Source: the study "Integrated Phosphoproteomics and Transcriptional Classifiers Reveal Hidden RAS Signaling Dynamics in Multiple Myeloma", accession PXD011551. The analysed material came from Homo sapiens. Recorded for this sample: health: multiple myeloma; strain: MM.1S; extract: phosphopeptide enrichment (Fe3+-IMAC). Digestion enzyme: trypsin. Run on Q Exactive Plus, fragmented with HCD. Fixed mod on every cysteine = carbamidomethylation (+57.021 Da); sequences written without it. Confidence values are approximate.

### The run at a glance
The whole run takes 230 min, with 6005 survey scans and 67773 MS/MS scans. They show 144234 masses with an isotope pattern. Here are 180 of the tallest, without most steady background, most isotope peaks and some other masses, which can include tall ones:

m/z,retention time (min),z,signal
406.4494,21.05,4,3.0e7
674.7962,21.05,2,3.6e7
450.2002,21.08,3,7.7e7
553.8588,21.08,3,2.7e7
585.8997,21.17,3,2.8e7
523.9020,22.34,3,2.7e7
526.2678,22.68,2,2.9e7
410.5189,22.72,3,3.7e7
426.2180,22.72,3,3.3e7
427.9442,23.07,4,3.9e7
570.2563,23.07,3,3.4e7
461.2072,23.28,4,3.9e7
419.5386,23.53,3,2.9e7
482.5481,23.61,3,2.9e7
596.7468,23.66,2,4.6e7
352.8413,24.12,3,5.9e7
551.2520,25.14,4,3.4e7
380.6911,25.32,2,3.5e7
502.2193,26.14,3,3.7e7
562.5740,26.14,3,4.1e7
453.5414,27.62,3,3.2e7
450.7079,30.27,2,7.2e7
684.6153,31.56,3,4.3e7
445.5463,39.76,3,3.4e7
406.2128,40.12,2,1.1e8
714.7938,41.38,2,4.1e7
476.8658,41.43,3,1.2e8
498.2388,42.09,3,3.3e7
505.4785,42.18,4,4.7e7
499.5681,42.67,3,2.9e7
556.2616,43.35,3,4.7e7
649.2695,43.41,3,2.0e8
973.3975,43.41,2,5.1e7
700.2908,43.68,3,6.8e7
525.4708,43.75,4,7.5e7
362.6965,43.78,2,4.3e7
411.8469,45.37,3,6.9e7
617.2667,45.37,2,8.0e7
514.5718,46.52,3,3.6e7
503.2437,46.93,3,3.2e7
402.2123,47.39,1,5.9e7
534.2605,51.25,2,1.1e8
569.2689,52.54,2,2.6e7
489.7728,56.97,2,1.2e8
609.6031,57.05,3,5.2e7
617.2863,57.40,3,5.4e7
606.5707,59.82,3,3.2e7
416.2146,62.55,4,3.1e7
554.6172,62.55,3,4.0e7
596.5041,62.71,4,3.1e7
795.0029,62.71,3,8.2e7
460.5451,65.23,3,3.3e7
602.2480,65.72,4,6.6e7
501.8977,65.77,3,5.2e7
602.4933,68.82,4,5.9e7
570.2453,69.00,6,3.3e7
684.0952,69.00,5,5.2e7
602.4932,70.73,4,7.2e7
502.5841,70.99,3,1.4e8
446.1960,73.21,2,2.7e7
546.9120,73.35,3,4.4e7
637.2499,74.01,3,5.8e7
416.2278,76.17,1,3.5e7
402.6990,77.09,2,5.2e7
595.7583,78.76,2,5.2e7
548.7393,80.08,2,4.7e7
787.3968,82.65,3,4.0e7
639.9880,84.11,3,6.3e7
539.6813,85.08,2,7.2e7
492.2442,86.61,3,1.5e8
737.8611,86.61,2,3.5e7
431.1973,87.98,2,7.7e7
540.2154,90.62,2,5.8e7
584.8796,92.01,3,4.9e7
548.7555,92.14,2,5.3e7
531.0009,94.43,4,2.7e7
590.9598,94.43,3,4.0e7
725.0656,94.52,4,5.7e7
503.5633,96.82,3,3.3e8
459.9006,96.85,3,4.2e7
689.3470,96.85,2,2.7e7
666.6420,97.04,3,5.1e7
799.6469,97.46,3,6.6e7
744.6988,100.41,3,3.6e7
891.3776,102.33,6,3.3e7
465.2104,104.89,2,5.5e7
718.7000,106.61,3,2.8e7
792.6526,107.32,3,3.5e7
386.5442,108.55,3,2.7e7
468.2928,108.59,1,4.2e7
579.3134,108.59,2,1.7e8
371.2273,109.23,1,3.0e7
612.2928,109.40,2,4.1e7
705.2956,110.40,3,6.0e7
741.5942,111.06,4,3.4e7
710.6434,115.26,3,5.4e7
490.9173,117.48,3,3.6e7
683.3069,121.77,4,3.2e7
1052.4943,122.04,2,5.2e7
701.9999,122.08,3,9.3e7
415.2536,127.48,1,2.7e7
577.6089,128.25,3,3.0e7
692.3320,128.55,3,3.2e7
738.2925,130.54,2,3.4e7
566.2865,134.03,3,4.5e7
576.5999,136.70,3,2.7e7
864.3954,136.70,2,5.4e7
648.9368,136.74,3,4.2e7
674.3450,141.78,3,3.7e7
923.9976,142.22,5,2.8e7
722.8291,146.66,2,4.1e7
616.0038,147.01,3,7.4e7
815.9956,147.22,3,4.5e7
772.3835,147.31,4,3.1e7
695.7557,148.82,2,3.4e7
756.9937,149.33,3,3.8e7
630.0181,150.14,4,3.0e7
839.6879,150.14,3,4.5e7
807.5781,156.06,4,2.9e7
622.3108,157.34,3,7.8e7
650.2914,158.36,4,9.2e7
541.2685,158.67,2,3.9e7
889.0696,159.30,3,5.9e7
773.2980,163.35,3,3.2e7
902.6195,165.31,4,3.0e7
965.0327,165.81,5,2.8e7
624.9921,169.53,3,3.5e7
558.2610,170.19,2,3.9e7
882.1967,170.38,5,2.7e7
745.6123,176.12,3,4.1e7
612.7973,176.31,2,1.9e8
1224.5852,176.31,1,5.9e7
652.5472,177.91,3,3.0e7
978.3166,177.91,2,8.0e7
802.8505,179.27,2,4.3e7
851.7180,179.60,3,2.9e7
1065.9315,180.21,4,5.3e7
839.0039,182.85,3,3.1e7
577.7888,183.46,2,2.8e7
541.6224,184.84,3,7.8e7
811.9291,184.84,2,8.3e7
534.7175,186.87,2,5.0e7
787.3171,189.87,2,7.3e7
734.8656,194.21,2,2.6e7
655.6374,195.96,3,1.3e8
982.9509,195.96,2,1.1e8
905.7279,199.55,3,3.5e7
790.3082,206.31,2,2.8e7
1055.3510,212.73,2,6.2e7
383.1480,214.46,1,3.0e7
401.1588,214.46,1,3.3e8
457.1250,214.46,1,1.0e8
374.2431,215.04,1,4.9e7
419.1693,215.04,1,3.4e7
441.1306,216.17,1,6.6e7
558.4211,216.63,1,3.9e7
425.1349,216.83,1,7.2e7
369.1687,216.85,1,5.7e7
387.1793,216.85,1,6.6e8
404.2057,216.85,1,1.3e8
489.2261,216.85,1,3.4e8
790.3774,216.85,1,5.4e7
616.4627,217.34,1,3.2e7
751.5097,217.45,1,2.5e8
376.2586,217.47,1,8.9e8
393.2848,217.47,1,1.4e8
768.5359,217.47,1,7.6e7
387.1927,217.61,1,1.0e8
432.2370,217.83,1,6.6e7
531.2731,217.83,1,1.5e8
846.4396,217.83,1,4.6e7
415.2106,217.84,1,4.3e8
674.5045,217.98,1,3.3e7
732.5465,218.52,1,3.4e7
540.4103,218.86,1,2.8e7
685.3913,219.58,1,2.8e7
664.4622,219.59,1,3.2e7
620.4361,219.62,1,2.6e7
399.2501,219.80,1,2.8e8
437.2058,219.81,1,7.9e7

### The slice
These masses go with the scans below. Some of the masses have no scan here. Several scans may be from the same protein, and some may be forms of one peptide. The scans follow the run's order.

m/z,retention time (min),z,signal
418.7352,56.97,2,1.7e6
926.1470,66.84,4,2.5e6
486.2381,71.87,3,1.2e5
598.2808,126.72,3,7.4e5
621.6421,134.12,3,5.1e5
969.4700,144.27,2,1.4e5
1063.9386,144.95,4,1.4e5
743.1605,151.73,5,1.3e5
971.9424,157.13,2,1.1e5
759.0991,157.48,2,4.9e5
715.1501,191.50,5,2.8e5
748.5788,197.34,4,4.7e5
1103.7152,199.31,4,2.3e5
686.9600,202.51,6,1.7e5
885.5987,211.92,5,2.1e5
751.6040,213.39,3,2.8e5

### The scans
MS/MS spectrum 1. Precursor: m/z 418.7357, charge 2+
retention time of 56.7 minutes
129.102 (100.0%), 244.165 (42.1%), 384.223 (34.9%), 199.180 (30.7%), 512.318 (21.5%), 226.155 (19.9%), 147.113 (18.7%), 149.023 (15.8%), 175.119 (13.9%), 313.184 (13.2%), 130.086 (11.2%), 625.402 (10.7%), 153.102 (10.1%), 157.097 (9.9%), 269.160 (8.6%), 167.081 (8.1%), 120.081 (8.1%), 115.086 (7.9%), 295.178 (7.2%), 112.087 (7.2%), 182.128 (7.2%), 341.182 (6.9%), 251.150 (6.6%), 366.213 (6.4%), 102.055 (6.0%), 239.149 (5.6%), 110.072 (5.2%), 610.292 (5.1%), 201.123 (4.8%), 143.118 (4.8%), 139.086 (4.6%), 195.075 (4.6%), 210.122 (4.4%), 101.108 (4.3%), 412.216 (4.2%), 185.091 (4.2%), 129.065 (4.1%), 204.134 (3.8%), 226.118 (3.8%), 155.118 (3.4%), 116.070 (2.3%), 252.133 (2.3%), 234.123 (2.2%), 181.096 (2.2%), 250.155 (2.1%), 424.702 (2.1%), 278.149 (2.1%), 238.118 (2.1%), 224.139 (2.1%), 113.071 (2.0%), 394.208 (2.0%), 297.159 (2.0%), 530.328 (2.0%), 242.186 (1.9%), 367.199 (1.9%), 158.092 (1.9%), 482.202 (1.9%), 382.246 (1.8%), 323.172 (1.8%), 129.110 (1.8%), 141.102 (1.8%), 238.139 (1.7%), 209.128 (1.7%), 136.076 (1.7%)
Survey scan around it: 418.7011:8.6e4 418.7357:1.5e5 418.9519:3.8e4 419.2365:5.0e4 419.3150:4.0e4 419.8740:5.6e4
Call: KAILS(+79.97)PK
Confidence: 0.50
From: Transient receptor potential cation channel subfamily M member 6 (TRPM6, Q9BX84), if the peptide is right
Assigned peaks: y1-H2O = 129.102, y2 = 244.165, y2-H2O = 226.155, y1 = 147.113, y3-H3PO4 = 313.184, y1-NH3 = 130.086, b2-H2O = 182.128, a1 = 101.108, b5²⁺ = 297.159

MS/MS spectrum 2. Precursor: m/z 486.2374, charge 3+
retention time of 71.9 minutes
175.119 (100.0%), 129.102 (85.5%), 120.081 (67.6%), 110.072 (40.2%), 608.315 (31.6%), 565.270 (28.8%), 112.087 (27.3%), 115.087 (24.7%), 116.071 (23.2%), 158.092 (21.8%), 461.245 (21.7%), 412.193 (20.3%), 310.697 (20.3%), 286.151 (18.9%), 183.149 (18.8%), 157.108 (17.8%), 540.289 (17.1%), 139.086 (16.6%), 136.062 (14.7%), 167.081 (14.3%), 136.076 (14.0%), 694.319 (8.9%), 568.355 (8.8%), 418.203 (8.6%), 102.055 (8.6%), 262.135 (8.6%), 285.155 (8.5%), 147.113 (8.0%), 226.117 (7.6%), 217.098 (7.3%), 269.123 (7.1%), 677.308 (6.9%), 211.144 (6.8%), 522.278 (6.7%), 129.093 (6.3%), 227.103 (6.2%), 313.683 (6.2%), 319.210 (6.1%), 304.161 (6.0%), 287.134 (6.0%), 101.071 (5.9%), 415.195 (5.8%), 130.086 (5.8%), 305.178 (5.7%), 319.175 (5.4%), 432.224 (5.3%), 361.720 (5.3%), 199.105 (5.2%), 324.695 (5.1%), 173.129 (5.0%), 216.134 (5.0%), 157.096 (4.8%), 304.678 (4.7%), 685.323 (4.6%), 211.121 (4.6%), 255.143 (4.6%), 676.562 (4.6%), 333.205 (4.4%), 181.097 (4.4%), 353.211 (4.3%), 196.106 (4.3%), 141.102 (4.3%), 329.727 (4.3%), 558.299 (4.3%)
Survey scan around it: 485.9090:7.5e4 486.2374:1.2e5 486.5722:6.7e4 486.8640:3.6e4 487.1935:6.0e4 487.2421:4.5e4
Call: KRTLS(+79.97)PEFNER
Confidence: 0.95
Competing matches: KRT(+79.97)LSPEFNER, 0.05
Too few site-determining ions to place the modification firmly.
From: Extended synaptotagmin-1 (ESYT1, Q9BSJ8)
Assigned peaks (first sequence): y1 = 175.119, immonium F = 120.081, y4 = 565.270, immonium R-NH3 = 112.087, y1-NH3 = 158.092, y2-H2O = 286.151, y1-H2O = 157.108, y5 = 694.319, b5-H3PO4 = 568.355, y3 = 418.203, immonium E = 102.055, y2 = 304.161, y2-NH3 = 287.134, b6-H3PO4²⁺ = 333.205

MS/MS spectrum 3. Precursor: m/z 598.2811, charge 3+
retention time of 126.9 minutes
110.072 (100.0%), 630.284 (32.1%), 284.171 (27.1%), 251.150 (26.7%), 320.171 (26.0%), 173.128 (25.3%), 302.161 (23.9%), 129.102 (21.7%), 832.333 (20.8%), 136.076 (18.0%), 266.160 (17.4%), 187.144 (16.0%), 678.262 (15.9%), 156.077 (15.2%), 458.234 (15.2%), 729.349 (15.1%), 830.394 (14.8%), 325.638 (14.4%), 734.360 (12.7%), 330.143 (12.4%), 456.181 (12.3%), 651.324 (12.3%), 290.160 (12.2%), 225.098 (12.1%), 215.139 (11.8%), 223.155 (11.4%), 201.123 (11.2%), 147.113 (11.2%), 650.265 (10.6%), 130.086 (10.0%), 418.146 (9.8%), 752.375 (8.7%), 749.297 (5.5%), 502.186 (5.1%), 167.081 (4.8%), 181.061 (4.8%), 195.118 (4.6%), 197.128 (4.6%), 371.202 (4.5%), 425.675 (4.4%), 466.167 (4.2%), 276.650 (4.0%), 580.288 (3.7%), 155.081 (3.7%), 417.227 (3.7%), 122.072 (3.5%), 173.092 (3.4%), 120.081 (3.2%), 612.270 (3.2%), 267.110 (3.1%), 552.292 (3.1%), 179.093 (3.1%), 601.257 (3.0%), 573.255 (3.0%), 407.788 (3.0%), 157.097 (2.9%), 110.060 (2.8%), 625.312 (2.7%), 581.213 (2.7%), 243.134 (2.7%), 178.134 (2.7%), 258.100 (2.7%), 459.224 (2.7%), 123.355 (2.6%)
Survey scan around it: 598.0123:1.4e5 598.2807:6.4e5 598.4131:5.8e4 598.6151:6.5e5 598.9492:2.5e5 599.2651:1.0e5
Call: HLS(+79.97)PYATLTVGDSSHK
Confidence: 0.99
From: Extended synaptotagmin-1 (ESYT1, Q9BSJ8)
Assigned peaks: immonium H = 110.072, y6 = 630.284, y2 = 284.171, b2 = 251.150, b3-H3PO4 = 320.171, internal TV-CO = 173.128, y1-H2O = 129.102, b7-H2O = 832.333, immonium Y = 136.076, y2-H2O = 266.160, internal TL-CO = 187.144, b5 = 678.262, y4 = 458.234, y7 = 729.349, y8 = 830.394, b6-H3PO4 = 651.324, internal SH = 225.098, internal TL = 215.139, a2 = 223.155, internal TV = 201.123, y1 = 147.113, a5 = 650.265, y1-NH3 = 130.086, b3 = 418.146, b7-H3PO4 = 752.375, b6 = 749.297, internal TL-H2O = 197.128, y3 = 371.202, b7²⁺ = 425.675, b5-H3PO4 = 580.288, internal AT-H2O = 155.081, b4-H3PO4 = 417.227, internal AT = 173.092, y6-H2O = 612.270, y5 = 573.255, internal VG = 157.097, b4²⁺ = 258.100

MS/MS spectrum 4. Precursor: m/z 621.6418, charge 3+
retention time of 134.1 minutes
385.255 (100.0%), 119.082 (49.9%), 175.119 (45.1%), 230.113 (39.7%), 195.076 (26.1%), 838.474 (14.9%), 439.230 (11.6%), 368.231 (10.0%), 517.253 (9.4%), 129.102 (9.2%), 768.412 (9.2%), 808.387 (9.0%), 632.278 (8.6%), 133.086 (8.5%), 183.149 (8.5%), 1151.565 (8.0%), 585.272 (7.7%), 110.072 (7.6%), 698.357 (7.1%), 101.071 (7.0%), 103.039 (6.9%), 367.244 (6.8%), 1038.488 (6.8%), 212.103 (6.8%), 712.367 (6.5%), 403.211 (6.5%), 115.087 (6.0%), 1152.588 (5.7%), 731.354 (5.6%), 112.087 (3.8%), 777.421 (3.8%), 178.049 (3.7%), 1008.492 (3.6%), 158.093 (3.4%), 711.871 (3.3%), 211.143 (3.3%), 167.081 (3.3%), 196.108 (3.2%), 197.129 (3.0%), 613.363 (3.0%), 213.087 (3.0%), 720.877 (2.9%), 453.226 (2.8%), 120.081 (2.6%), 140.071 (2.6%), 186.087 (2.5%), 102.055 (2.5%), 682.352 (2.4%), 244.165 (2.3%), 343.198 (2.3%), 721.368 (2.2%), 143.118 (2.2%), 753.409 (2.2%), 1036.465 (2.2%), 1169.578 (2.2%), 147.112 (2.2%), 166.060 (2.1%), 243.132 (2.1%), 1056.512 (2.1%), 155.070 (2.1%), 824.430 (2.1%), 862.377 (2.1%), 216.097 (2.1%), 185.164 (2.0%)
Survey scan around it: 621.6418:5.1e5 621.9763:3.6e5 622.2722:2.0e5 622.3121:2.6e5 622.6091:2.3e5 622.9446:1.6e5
Call: TQLSQGRSS(+79.97)PQLDPLR
Confidence: 0.65
Competing matches: TQLS(+79.97)QGRSSPQLDPLR, 0.20; TQLSQGRS(+79.97)SPQLDPLR, 0.05
Too few site-determining ions to place the modification firmly.
From: Protein LSM14 homolog A (LSM14A, Q8ND56)
Assigned peaks (first sequence): y3 = 385.255, y1 = 175.119, b2 = 230.113, y7 = 838.474, y3-NH3 = 368.231, y14-H3PO4²⁺ = 768.412, internal PL-CO = 183.149, immonium Q = 101.071, y3-H2O = 367.244, b2-H2O = 212.103, immonium R-NH3 = 112.087, y1-NH3 = 158.093, y13-H3PO4²⁺ = 711.871, internal PL = 211.143, y5 = 613.363, b2-NH3 = 213.087, internal QG = 186.087, b3 = 343.198, internal SQ = 216.097

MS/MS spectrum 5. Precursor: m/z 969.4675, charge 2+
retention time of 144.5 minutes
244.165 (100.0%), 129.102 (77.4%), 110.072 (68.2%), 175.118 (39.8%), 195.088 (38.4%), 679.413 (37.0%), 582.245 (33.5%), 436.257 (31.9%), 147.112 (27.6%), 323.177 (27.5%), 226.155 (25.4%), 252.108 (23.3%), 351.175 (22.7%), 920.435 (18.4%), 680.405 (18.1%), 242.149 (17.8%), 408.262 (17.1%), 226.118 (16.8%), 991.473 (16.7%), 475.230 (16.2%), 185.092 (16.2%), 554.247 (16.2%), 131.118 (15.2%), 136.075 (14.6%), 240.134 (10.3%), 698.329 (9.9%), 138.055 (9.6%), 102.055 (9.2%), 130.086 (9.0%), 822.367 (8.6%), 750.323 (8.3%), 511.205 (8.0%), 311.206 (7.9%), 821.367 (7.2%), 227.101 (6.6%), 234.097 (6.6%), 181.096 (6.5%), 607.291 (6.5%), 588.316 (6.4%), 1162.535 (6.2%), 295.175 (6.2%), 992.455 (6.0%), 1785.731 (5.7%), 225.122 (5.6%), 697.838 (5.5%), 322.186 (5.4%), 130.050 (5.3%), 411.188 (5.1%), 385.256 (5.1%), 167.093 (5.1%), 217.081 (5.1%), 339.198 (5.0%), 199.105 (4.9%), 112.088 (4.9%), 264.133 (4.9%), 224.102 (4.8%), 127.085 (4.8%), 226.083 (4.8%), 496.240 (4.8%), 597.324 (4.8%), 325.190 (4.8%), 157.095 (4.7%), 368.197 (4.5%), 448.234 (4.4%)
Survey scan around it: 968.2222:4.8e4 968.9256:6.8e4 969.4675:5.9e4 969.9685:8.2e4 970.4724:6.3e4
Call: HGGVCAPAAVATS(+79.97)PPGAIPK
Confidence: 0.85
Competing matches: HGGVCAPAAVAT(+79.97)SPPGAIPK, 0.10
Too few site-determining ions to place the modification firmly.
From: Transforming acidic coiled-coil-containing protein 3 (TACC3, Q9Y6A5)
Assigned peaks (first sequence): y2 = 244.165, y1-H2O = 129.102, immonium H = 110.072, b2 = 195.088, y7 = 679.413, b6 = 582.245, y1 = 147.112, y2-H2O = 226.155, b3 = 252.108, b4 = 351.175, b10 = 920.435, internal AAV = 242.149, internal PGA = 226.118, b11 = 991.473, a6 = 554.247, internal APA = 240.134, y1-NH3 = 130.086, b8 = 750.323, b5 = 511.205, b9 = 821.367, b3-H2O = 234.097, a2 = 167.093, internal PAAV = 339.198, b11²⁺ = 496.240, internal GV = 157.095

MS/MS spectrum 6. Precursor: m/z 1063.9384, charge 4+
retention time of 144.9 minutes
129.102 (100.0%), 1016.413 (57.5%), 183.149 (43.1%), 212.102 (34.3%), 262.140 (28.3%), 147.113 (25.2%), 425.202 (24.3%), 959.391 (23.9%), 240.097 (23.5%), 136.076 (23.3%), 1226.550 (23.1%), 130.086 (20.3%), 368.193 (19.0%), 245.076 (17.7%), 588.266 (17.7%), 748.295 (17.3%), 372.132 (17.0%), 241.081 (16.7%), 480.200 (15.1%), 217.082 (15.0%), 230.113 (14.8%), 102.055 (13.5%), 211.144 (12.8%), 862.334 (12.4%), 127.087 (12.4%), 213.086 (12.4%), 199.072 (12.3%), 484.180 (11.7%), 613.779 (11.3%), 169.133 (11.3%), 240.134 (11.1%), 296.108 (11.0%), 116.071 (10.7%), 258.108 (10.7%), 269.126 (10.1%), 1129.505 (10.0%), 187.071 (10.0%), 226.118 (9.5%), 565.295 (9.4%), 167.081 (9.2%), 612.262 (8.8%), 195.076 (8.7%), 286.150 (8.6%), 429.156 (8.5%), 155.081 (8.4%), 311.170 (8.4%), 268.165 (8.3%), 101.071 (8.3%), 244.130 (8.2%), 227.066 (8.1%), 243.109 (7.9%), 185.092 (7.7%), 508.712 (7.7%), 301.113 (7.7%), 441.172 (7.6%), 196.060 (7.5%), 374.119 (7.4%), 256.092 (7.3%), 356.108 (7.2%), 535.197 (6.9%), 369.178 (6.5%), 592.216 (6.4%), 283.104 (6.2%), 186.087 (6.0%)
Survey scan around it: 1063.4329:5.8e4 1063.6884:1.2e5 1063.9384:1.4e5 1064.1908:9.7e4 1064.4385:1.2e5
Call: QEKPVNGEDKGDSGVDTQNS(+79.97)EGNADEEDPLGPNCYYDK as its M+2 isotope
Confidence: 0.30
Competing matches: QEKPVNGEDKGDS(+79.97)GVDTQNSEGNADEEDPLGPNCYYDK as its M+2 isotope, 0.30; QEKPVNGEDKGDSGVDT(+79.97)QNSEGNADEEDPLGPNCYYDK as its M+2 isotope, 0.15; QEKPVN(+0.98)GEDKGDS(+79.97)GVDTQNSEGNADEEDPLGPNCYYDK as its M+1 isotope, 0.05
From: Protein LSM14 homolog A (LSM14A, Q8ND56)
Assigned peaks (first sequence): y1-H2O = 129.102, y8 = 1016.413, internal PL-CO = 183.149, internal PN = 212.102, y2 = 262.140, y1 = 147.113, y3 = 425.202, y7 = 959.391, b2-H2O = 240.097, immonium Y = 136.076, y10 = 1226.550, y1-NH3 = 130.086, b3-H2O = 368.193, internal ED = 245.076, y4 = 588.266, y5 = 748.295, internal PNC = 372.132, b2-NH3 = 241.081, y7²⁺ = 480.200, internal DT = 217.082, a2 = 230.113, immonium E = 102.055, internal PL = 211.144, y6 = 862.334, internal GP-CO = 127.087, internal DP = 213.086, internal DT-H2O = 199.072, y10²⁺ = 613.779, b2 = 258.108, internal GPN = 269.126, y9 = 1129.505, internal GE = 187.071, b5-NH3 = 565.295, internal PVNGED = 612.262, internal GPNC = 429.156, internal GP = 155.081, internal PVN = 311.170, internal PLG = 268.165, a1 = 101.071, y2-H2O = 244.130, internal ED-H2O = 227.066, internal QN = 243.109, b3-NH3²⁺ = 185.092, y8²⁺ = 508.712, internal NGE = 301.113, internal DEE = 374.119, internal DEE-H2O = 356.108, internal PNCY = 535.197, b3-NH3 = 369.178, internal NGE-H2O = 283.104, internal NA = 186.087

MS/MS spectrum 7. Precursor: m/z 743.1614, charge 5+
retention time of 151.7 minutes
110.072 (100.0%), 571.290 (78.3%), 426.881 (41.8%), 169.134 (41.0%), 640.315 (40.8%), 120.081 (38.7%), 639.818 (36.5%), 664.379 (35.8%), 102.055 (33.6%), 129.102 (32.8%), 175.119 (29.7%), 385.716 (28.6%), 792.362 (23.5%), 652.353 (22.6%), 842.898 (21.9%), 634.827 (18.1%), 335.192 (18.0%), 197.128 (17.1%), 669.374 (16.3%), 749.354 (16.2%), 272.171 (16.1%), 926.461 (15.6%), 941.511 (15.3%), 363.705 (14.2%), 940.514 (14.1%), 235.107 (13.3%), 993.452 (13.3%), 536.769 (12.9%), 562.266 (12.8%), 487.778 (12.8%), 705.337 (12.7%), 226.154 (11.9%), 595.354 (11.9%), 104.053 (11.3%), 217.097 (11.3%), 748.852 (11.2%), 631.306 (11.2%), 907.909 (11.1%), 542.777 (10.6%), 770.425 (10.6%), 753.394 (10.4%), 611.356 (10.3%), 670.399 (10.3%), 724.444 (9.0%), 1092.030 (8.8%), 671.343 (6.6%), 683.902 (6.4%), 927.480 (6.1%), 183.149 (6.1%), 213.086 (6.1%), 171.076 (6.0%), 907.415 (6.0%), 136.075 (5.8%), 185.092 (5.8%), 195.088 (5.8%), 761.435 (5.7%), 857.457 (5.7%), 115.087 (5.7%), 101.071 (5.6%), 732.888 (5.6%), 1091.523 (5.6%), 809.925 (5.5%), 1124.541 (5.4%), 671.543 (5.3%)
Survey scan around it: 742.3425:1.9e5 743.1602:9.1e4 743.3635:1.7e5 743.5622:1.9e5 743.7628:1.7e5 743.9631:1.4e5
Call: FDPLLRDS(+79.97)PGRPVPVATETSSMHGANETPSGRPR
Confidence: 0.90
From: Transforming acidic coiled-coil-containing protein 3 (TACC3, Q9Y6A5)
Assigned peaks: immonium H = 110.072, y11²⁺ = 571.290, y12³⁺ = 426.881, internal PV-CO = 169.134, y12²⁺ isotope = 640.315, immonium F = 120.081, y12²⁺ = 639.818, immonium E = 102.055, y1 = 175.119, y7²⁺ = 385.716, y15²⁺ = 792.362, y6-NH3 = 652.353, y16²⁺ = 842.898, y6²⁺ = 335.192, internal PV = 197.128, y6 = 669.374, y14²⁺ isotope = 749.354, y2 = 272.171, b8-H3PO4 = 926.461, a2 = 235.107, y19²⁺ = 993.452, y16³⁺ = 562.266, y13²⁺ = 705.337, internal PLLRD = 595.354, immonium M = 104.053, y14²⁺ = 748.852, y12-NH3²⁺ = 631.306, y17²⁺ isotope = 907.909, y10²⁺ = 542.777, y7 = 770.425, y7-NH3 = 753.394, y21²⁺ isotope = 1092.030, internal DP = 213.086, y17²⁺ = 907.415, internal PS = 185.092, internal HG = 195.088, b7 = 857.457, y21²⁺ = 1091.523, y11-NH3 = 1124.541

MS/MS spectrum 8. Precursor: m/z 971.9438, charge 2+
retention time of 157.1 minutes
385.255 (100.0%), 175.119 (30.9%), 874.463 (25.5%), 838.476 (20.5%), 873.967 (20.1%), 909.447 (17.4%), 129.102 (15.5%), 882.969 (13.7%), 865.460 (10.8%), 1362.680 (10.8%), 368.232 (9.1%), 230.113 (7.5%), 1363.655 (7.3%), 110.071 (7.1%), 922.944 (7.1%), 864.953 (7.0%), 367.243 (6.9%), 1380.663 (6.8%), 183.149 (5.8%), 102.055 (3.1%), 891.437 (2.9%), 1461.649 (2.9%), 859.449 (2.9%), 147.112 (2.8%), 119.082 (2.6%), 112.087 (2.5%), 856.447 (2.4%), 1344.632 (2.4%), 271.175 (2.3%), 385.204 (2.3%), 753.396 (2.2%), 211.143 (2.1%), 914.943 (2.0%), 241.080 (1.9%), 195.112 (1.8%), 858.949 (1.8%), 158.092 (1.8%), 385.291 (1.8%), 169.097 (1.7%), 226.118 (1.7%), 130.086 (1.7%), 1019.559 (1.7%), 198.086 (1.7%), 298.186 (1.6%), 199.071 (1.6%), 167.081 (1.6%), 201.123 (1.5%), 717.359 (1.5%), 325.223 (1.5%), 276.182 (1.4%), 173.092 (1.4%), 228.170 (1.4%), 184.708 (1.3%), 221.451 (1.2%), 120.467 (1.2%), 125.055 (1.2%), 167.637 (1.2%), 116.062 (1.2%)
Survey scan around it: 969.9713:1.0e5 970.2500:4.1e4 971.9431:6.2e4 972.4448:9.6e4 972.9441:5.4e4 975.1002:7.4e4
Call: TQLS(+79.97)QGRSS(+79.97)PQLDPLR
Confidence: 0.75
Competing matches: TQLS(+79.97)QGRS(+79.97)SPQLDPLR, 0.10
Too few site-determining ions to place the modification firmly.
From: Protein LSM14 homolog A (LSM14A, Q8ND56), if the peptide is right
Assigned peaks (first sequence): y3 = 385.255, y1 = 175.119, y7 = 838.476, y3-NH3 = 368.232, b2 = 230.113, parent-H3PO4²⁺ = 922.944, y3-H2O = 367.243, internal PL-CO = 183.149, immonium R-NH3 = 112.087, y2-NH3 = 271.175, b7-H3PO4 = 753.396, internal PL = 211.143, y1-NH3 = 158.092, internal PQ = 226.118

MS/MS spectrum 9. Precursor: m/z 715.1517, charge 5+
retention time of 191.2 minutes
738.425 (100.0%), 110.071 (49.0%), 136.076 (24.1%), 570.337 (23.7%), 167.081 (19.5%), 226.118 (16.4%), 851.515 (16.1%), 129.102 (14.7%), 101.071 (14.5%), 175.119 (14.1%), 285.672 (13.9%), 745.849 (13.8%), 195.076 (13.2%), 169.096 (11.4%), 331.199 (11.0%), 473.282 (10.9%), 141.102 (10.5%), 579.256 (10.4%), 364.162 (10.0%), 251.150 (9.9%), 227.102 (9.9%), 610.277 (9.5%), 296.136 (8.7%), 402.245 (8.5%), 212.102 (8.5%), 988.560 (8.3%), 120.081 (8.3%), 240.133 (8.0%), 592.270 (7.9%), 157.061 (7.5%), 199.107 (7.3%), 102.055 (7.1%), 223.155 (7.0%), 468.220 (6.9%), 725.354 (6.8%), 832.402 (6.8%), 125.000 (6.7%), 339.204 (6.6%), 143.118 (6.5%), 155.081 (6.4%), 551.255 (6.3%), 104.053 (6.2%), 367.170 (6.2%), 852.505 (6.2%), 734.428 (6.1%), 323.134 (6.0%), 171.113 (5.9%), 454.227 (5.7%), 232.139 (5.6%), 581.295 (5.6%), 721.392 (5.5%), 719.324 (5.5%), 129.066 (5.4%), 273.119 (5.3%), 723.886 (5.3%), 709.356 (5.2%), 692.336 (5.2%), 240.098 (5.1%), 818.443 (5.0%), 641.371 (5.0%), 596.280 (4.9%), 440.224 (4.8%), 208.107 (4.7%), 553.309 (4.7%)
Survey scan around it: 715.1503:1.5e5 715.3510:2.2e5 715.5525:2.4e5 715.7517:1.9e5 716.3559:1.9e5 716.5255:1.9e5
Call: SS(+79.97)PQLDPLRKS(+79.97)PTMEQAVQTASAHLPAPAAVGR
Confidence: 0.40
Competing matches: S(+79.97)SPQLDPLRKS(+79.97)PTMEQAVQTASAHLPAPAAVGR, 0.20; SS(+79.97)PQLDPLRKSPT(+79.97)MEQAVQTASAHLPAPAAVGR, 0.05
Too few site-determining ions to place the modification firmly.
From: Protein LSM14 homolog A (LSM14A, Q8ND56), if the peptide is right
Assigned peaks (first sequence): y8 = 738.425, immonium H = 110.071, y6 = 570.337, internal PQ = 226.118, y9 = 851.515, immonium Q = 101.071, y1 = 175.119, y6²⁺ = 285.672, internal PA = 169.096, y5 = 473.282, internal PA-CO = 141.102, internal HL = 251.150, b6-H3PO4 = 610.277, internal SAH = 296.136, y4 = 402.245, y10 = 988.560, internal APA = 240.133, b2-H3PO4 = 157.061, internal PT = 199.107, immonium E = 102.055, internal HL-CO = 223.155, internal PQL = 339.204, internal AV-CO = 143.118, immonium M = 104.053, internal ASAH = 367.170, internal AV = 171.113, internal PQLD = 454.227, y2 = 232.139, y8-NH3 = 721.392, y15²⁺ = 723.886, y7 = 641.371, y6-NH3 = 553.309

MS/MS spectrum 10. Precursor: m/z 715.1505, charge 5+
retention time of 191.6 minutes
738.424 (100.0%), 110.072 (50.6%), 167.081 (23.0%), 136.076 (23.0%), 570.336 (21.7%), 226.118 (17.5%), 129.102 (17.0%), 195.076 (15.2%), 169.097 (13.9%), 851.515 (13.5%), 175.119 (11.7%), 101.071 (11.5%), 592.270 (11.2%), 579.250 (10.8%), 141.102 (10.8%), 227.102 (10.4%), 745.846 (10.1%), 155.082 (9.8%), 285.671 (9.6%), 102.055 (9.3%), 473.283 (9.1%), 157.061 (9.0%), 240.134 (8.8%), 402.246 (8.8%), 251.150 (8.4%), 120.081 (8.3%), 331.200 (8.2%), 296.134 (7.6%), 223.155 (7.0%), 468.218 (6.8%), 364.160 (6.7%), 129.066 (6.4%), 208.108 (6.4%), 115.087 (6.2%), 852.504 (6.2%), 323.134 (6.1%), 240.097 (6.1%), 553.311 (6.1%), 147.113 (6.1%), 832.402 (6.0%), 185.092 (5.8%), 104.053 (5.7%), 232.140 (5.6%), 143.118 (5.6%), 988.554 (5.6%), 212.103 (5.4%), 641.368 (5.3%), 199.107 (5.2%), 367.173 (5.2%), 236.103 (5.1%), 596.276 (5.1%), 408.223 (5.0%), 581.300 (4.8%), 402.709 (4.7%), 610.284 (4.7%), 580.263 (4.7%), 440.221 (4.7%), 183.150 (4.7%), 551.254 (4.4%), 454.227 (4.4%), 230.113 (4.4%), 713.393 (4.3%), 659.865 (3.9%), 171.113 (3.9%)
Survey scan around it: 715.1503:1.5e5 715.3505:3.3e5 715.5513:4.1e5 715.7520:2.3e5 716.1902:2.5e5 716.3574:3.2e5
Call: SS(+79.97)PQLDPLRKS(+79.97)PTMEQAVQTASAHLPAPAAVGR
Confidence: 0.40
Competing matches: S(+79.97)SPQLDPLRKS(+79.97)PTMEQAVQTASAHLPAPAAVGR, 0.25; SS(+79.97)PQLDPLRKSPT(+79.97)MEQAVQTASAHLPAPAAVGR, 0.05
Too few site-determining ions to place the modification firmly.
From: Protein LSM14 homolog A (LSM14A, Q8ND56), if the peptide is right
Assigned peaks (first sequence): y8 = 738.424, immonium H = 110.072, y6 = 570.336, internal PQ = 226.118, internal PA = 169.097, y9 = 851.515, y1 = 175.119, immonium Q = 101.071, internal PA-CO = 141.102, y6²⁺ = 285.671, immonium E = 102.055, y5 = 473.283, b2-H3PO4 = 157.061, internal APA = 240.134, y4 = 402.246, internal HL = 251.150, internal SAH = 296.134, internal HL-CO = 223.155, y6-NH3 = 553.311, immonium M = 104.053, y2 = 232.140, internal AV-CO = 143.118, internal QT-H2O = 212.103, y7 = 641.368, internal PT = 199.107, internal ASAH = 367.173, internal PAPAA = 408.223, b6-H3PO4 = 610.284, internal PQLD = 454.227, internal QT = 230.113, y14²⁺ = 659.865, internal AV = 171.113

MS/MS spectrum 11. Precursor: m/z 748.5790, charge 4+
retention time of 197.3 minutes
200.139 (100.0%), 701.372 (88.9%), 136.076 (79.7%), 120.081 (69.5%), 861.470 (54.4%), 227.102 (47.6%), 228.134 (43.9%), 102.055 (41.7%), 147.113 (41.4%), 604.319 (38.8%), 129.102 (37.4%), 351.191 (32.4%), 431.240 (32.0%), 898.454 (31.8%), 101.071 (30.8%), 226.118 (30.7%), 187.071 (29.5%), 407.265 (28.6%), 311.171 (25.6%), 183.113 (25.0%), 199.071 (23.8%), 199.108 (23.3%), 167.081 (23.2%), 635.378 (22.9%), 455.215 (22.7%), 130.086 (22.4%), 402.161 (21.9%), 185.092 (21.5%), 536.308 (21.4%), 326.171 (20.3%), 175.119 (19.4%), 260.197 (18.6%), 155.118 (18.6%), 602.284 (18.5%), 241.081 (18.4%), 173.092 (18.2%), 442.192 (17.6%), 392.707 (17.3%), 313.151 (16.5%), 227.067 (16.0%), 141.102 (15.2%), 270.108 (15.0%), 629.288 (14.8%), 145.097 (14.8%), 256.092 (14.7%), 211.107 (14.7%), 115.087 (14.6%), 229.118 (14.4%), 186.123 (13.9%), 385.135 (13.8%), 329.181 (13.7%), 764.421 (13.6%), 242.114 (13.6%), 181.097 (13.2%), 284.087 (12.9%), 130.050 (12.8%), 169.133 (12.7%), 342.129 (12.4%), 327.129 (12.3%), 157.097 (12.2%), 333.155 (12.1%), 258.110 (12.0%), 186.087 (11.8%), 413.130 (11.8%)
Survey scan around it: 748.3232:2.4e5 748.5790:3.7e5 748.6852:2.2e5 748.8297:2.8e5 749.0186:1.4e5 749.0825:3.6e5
Call: NLTANDPS(+79.97)QEYVASEGEEDPEVEFLK as its M+1 isotope
Confidence: 0.45
Competing matches: NLTANDPSQEYVAS(+79.97)EGEEDPEVEFLK as its M+1 isotope, 0.30; NLTANDPSQEY(+79.97)VASEGEEDPEVEFLK as its M+1 isotope, 0.15
Too few site-determining ions to place the modification firmly.
From: Corepressor interacting with RBPJ 1 (CIR1, Q86X95)
Assigned peaks (first sequence): a2 = 200.139, immonium Y = 136.076, immonium F = 120.081, y7 = 861.470, b2 = 228.134, immonium E = 102.055, y1 = 147.113, y1-H2O = 129.102, y7²⁺ = 431.240, immonium Q = 101.071, y3 = 407.265, b3-H2O = 311.171, y5 = 635.378, internal PEVE = 455.215, y1-NH3 = 130.086, internal TAND = 402.161, y4 = 536.308, internal PEV = 326.171, y2 = 260.197, internal PEVEF = 602.284, b6 = 629.288, b2-NH3 = 211.107, b3 = 329.181, y6 = 764.421, internal EDP = 342.129, internal NDP = 327.129

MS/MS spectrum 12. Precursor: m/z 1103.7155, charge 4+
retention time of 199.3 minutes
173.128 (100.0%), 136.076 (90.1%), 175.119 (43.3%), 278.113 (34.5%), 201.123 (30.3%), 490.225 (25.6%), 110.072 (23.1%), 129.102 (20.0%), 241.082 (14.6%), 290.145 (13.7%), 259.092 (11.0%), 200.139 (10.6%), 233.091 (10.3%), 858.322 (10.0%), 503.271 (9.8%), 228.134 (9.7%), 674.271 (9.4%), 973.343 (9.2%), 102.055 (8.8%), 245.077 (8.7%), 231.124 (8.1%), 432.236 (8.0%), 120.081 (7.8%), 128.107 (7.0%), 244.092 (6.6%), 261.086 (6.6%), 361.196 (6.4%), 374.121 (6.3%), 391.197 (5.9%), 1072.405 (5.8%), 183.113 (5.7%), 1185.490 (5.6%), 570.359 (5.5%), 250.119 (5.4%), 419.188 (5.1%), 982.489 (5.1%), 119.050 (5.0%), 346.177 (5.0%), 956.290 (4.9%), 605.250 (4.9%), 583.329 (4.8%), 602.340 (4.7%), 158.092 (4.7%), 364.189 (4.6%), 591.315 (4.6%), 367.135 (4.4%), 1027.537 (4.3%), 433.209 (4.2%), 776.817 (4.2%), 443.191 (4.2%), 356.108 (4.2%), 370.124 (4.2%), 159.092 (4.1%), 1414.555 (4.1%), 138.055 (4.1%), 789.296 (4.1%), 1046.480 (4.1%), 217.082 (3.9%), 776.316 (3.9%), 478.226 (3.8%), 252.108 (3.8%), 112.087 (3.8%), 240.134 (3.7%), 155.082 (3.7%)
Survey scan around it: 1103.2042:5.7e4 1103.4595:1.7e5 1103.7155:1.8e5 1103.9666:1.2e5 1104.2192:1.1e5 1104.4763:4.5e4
Call: SIYNLNEDEELTHYGQSLADIEKHNDIVDS(+79.97)DS(+79.97)DAEDR as its M+2 isotope
Confidence: 0.70
Competing matches: SIYNLNEDEELTHYGQS(+79.97)LADIEKHNDIVDSDS(+79.97)DAEDR as its M+2 isotope, 0.10; SIYNLNEDEELT(+79.97)HYGQSLADIEKHNDIVDSDS(+79.97)DAEDR as its M+2 isotope, 0.05
Too few site-determining ions to place the modification firmly.
From: Nucleolar protein 14 (NOP14, P78316)
Assigned peaks (first sequence): a2 = 173.128, immonium Y = 136.076, y1 = 175.119, internal YN = 278.113, b2 = 201.123, y4 = 490.225, immonium H = 110.072, internal EE-H2O = 241.082, y2 = 290.145, internal EE = 259.092, internal NL-CO = 200.139, internal NL = 228.134, y6-H3PO4 = 674.271, immonium E = 102.055, internal ED = 245.077, internal NE = 244.092, internal EDE = 374.121, internal IYN = 391.197, b2-H2O = 183.113, internal YN-CO = 250.119, y3 = 419.188, b3-H2O = 346.177, y8-H3PO4 = 956.290, y5 = 605.250, y1-NH3 = 158.092, b3 = 364.189, b5 = 591.315, internal HND = 367.135, internal EDE-H2O = 356.108, y7-H3PO4 = 789.296, internal ED-CO = 217.082, b4 = 478.226, internal HN = 252.108, immonium R-NH3 = 112.087

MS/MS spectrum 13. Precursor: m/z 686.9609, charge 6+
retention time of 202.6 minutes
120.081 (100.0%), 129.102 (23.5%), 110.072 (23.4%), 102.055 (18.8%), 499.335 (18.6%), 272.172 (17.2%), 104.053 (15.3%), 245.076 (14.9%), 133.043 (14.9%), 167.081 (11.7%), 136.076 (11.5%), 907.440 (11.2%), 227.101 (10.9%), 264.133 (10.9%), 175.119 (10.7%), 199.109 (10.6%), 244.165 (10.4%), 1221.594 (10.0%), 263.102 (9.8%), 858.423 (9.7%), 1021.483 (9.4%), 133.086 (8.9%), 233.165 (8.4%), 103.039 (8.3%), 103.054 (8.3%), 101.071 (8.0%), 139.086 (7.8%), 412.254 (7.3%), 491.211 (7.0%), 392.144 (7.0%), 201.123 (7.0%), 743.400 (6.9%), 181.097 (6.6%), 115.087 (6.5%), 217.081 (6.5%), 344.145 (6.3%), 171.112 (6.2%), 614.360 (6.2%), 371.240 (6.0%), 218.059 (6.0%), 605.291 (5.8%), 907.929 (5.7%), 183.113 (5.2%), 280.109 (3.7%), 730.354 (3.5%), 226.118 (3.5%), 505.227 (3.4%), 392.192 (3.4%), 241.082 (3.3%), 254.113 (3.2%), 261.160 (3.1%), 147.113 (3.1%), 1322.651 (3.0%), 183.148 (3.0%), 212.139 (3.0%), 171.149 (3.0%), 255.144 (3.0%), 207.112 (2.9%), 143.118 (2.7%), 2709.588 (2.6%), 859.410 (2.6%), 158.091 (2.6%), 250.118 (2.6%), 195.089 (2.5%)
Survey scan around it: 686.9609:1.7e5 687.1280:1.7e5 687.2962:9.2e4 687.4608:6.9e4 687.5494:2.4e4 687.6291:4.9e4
Call: IFDEVMGCFSDS(+79.97)PPQS(+79.97)PTFPEAGHTSLYDEDKVPR as its M+1 isotope
Confidence: 0.50
Competing matches: IFDEVMGCFS(+79.97)DSPPQS(+79.97)PTFPEAGHTSLYDEDKVPR as its M+1 isotope, 0.10; IFDEVMGCFS(+79.97)DS(+79.97)PPQSPTFPEAGHTSLYDEDKVPR as its M+1 isotope, 0.10; IFDEVMGCFSDS(+79.97)PPQSPT(+79.97)FPEAGHTSLYDEDKVPR as its M+1 isotope, 0.10
Too few site-determining ions to place the modification firmly.
From: Acetyl-CoA carboxylase 1 (ACACA, Q13085), if the peptide is right
Assigned peaks (first sequence): immonium F = 120.081, immonium H = 110.072, immonium E = 102.055, y4 = 499.335, y2 = 272.172, immonium M = 104.053, internal DE = 245.076, immonium C(cam) = 133.043, immonium Y = 136.076, y16²⁺ = 907.440, internal PE = 227.101, y1 = 175.119, internal PT = 199.109, y10 = 1221.594, internal FD = 263.102, y7 = 858.423, y8 = 1021.483, a2 = 233.165, immonium Q = 101.071, internal FDEV = 491.211, internal FDE = 392.144, internal SL = 201.123, y6 = 743.400, internal PT-H2O = 181.097, internal DE-CO = 217.081, internal DEV = 344.145, internal PT-CO = 171.112, y5 = 614.360, y3 = 371.240, internal GC = 218.059, y16³⁺ = 605.291, internal SL-H2O = 183.113, y12²⁺ = 730.354, internal PQ = 226.118, b4 = 505.227, b2 = 261.160, y11 = 1322.651, y2-NH3 = 255.144, y1-NH3 = 158.091, internal GH = 195.089

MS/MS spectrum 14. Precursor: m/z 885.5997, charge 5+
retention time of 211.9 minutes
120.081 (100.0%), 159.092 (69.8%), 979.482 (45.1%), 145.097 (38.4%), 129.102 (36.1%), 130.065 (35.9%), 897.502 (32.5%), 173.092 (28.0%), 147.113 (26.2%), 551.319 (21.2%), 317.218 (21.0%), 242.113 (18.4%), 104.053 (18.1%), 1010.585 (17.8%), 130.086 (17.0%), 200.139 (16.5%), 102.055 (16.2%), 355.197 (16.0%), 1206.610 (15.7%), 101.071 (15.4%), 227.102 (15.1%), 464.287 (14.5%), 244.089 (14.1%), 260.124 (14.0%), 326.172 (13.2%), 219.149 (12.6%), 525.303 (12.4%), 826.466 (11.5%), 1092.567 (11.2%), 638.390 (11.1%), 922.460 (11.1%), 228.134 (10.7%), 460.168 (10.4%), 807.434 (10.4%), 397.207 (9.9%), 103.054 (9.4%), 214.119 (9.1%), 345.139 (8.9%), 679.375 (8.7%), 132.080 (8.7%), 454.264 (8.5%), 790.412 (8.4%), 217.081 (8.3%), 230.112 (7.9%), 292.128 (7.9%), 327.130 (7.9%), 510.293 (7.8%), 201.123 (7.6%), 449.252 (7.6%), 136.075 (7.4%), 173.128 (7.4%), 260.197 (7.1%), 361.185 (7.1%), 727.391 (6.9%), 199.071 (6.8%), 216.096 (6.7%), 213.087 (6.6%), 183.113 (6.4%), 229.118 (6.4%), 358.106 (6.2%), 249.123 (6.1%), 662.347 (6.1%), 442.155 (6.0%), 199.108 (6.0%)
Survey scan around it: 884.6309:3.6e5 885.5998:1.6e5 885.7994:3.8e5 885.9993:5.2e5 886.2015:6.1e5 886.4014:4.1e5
Call: TASIKPEVALLDT(+79.97)QDMENMSDDDGWEFVNLGDQQSFGIK
Confidence: 0.55
Competing matches: TASIKPEVALLDTQDMENMS(+79.97)DDDGWEFVNLGDQQSFGIK, 0.35
Too few site-determining ions to place the modification firmly.
From: Importin-5 (IPO5, O00410)
Assigned peaks (first sequence): immonium F = 120.081, immonium W = 159.092, y9 = 979.482, a2 = 145.097, y1-H2O = 129.102, b9 = 897.502, b2 = 173.092, y1 = 147.113, y5 = 551.319, y3 = 317.218, b3-H2O = 242.113, immonium M = 104.053, b10 = 1010.585, y1-NH3 = 130.086, internal NL-CO = 200.139, immonium E = 102.055, b4-H2O = 355.197, y11 = 1206.610, immonium Q = 101.071, internal PE = 227.102, y4 = 464.287, b3 = 260.124, internal PEV = 326.172, b8 = 826.466, y10 = 1092.567, y8 = 922.460, internal NL = 228.134, y7 = 807.434, internal PEVA = 397.207, internal VN = 214.119, y6 = 679.375, internal KPEV = 454.264, y7-NH3 = 790.412, internal SFG = 292.128, internal PEVAL = 510.293, internal SI = 201.123, b9²⁺ = 449.252, internal SI-CO = 173.128, y2 = 260.197, internal FVN = 361.185, b7 = 727.391, internal QS = 216.096, internal SI-H2O = 183.113, internal EV = 229.118, y6-NH3 = 662.347, internal PE-CO = 199.108

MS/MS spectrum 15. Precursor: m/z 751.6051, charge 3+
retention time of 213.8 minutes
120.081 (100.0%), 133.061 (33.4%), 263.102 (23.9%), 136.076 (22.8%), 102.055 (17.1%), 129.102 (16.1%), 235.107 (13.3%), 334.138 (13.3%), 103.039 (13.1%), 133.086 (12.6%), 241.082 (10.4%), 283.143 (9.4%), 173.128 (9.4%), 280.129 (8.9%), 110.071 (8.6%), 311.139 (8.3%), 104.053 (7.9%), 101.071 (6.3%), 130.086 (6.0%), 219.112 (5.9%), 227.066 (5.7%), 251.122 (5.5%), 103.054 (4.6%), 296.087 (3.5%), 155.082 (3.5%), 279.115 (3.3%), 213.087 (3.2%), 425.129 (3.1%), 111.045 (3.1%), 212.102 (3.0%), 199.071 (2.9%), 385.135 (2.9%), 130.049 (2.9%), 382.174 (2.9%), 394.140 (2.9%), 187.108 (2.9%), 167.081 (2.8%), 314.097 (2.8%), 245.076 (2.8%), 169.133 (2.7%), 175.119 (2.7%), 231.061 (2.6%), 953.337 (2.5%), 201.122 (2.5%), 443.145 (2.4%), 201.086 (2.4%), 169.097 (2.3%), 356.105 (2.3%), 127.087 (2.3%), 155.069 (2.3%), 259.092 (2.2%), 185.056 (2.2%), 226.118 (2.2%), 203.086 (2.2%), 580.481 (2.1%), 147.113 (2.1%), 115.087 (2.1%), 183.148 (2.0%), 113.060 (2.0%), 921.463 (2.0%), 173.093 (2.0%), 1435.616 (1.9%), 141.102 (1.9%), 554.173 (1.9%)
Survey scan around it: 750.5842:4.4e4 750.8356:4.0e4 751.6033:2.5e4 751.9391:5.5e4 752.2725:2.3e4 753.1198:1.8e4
Call: no confident match

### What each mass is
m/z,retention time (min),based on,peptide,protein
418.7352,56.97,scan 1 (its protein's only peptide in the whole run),KAILS(+79.97)PK (uncertain),"TRPM6, if the peptide is right (rests on one peptide)"
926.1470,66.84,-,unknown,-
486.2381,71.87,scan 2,KRTLS(+79.97)PEFNER (site uncertain),ESYT1
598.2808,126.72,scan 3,HLS(+79.97)PYATLTVGDSSHK,ESYT1
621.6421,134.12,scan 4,TQLSQGRSS(+79.97)PQLDPLR (site uncertain),LSM14A
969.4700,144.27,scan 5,HGGVCAPAAVATS(+79.97)PPGAIPK (site uncertain),TACC3
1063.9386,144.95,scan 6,QEKPVNGEDKGDSGVDTQNS(+79.97)EGNADEEDPLGPNCYYDK as its M+2 isotope (modification uncertain),LSM14A
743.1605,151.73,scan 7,FDPLLRDS(+79.97)PGRPVPVATETSSMHGANETPSGRPR,TACC3
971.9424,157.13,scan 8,TQLS(+79.97)QGRSS(+79.97)PQLDPLR (uncertain),"LSM14A, if the peptide is right"
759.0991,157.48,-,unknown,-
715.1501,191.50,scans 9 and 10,SS(+79.97)PQLDPLRKS(+79.97)PTMEQAVQTASAHLPAPAAVGR (only a guess),"LSM14A, if the peptide is right"
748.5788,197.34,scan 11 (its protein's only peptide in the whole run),NLTANDPS(+79.97)QEYVASEGEEDPEVEFLK as its M+1 isotope (site uncertain),CIR1 (rests on one peptide)
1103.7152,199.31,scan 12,SIYNLNEDEELTHYGQSLADIEKHNDIVDS(+79.97)DS(+79.97)DAEDR as its M+2 isotope (site uncertain),NOP14
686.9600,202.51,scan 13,IFDEVMGCFSDS(+79.97)PPQS(+79.97)PTFPEAGHTSLYDEDKVPR as its M+1 isotope (only a guess),"ACACA, if the peptide is right"
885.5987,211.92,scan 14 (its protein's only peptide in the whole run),TASIKPEVALLDT(+79.97)QDMENMSDDDGWEFVNLGDQQSFGIK (site uncertain),IPO5 (rests on one peptide)
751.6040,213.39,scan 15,unknown,-

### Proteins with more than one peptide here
- Scans 2 and 3: 2 peptides of Extended synaptotagmin-1 (ESYT1, Q9BSJ8). These scans cover residues 818-833 and 1030-1040 of its 1104 residues.
- Scans 4 and 6: 2 peptides of Protein LSM14 homolog A (LSM14A, Q8ND56). These scans cover residues 175-190 and 328-365 of its 463 residues. Scans 8, 9 and 10 may belong here too.
- Scans 5 and 7: 2 peptides of Transforming acidic coiled-coil-containing protein 3 (TACC3, Q9Y6A5). These scans cover residues 238-257 and 563-596 of its 838 residues.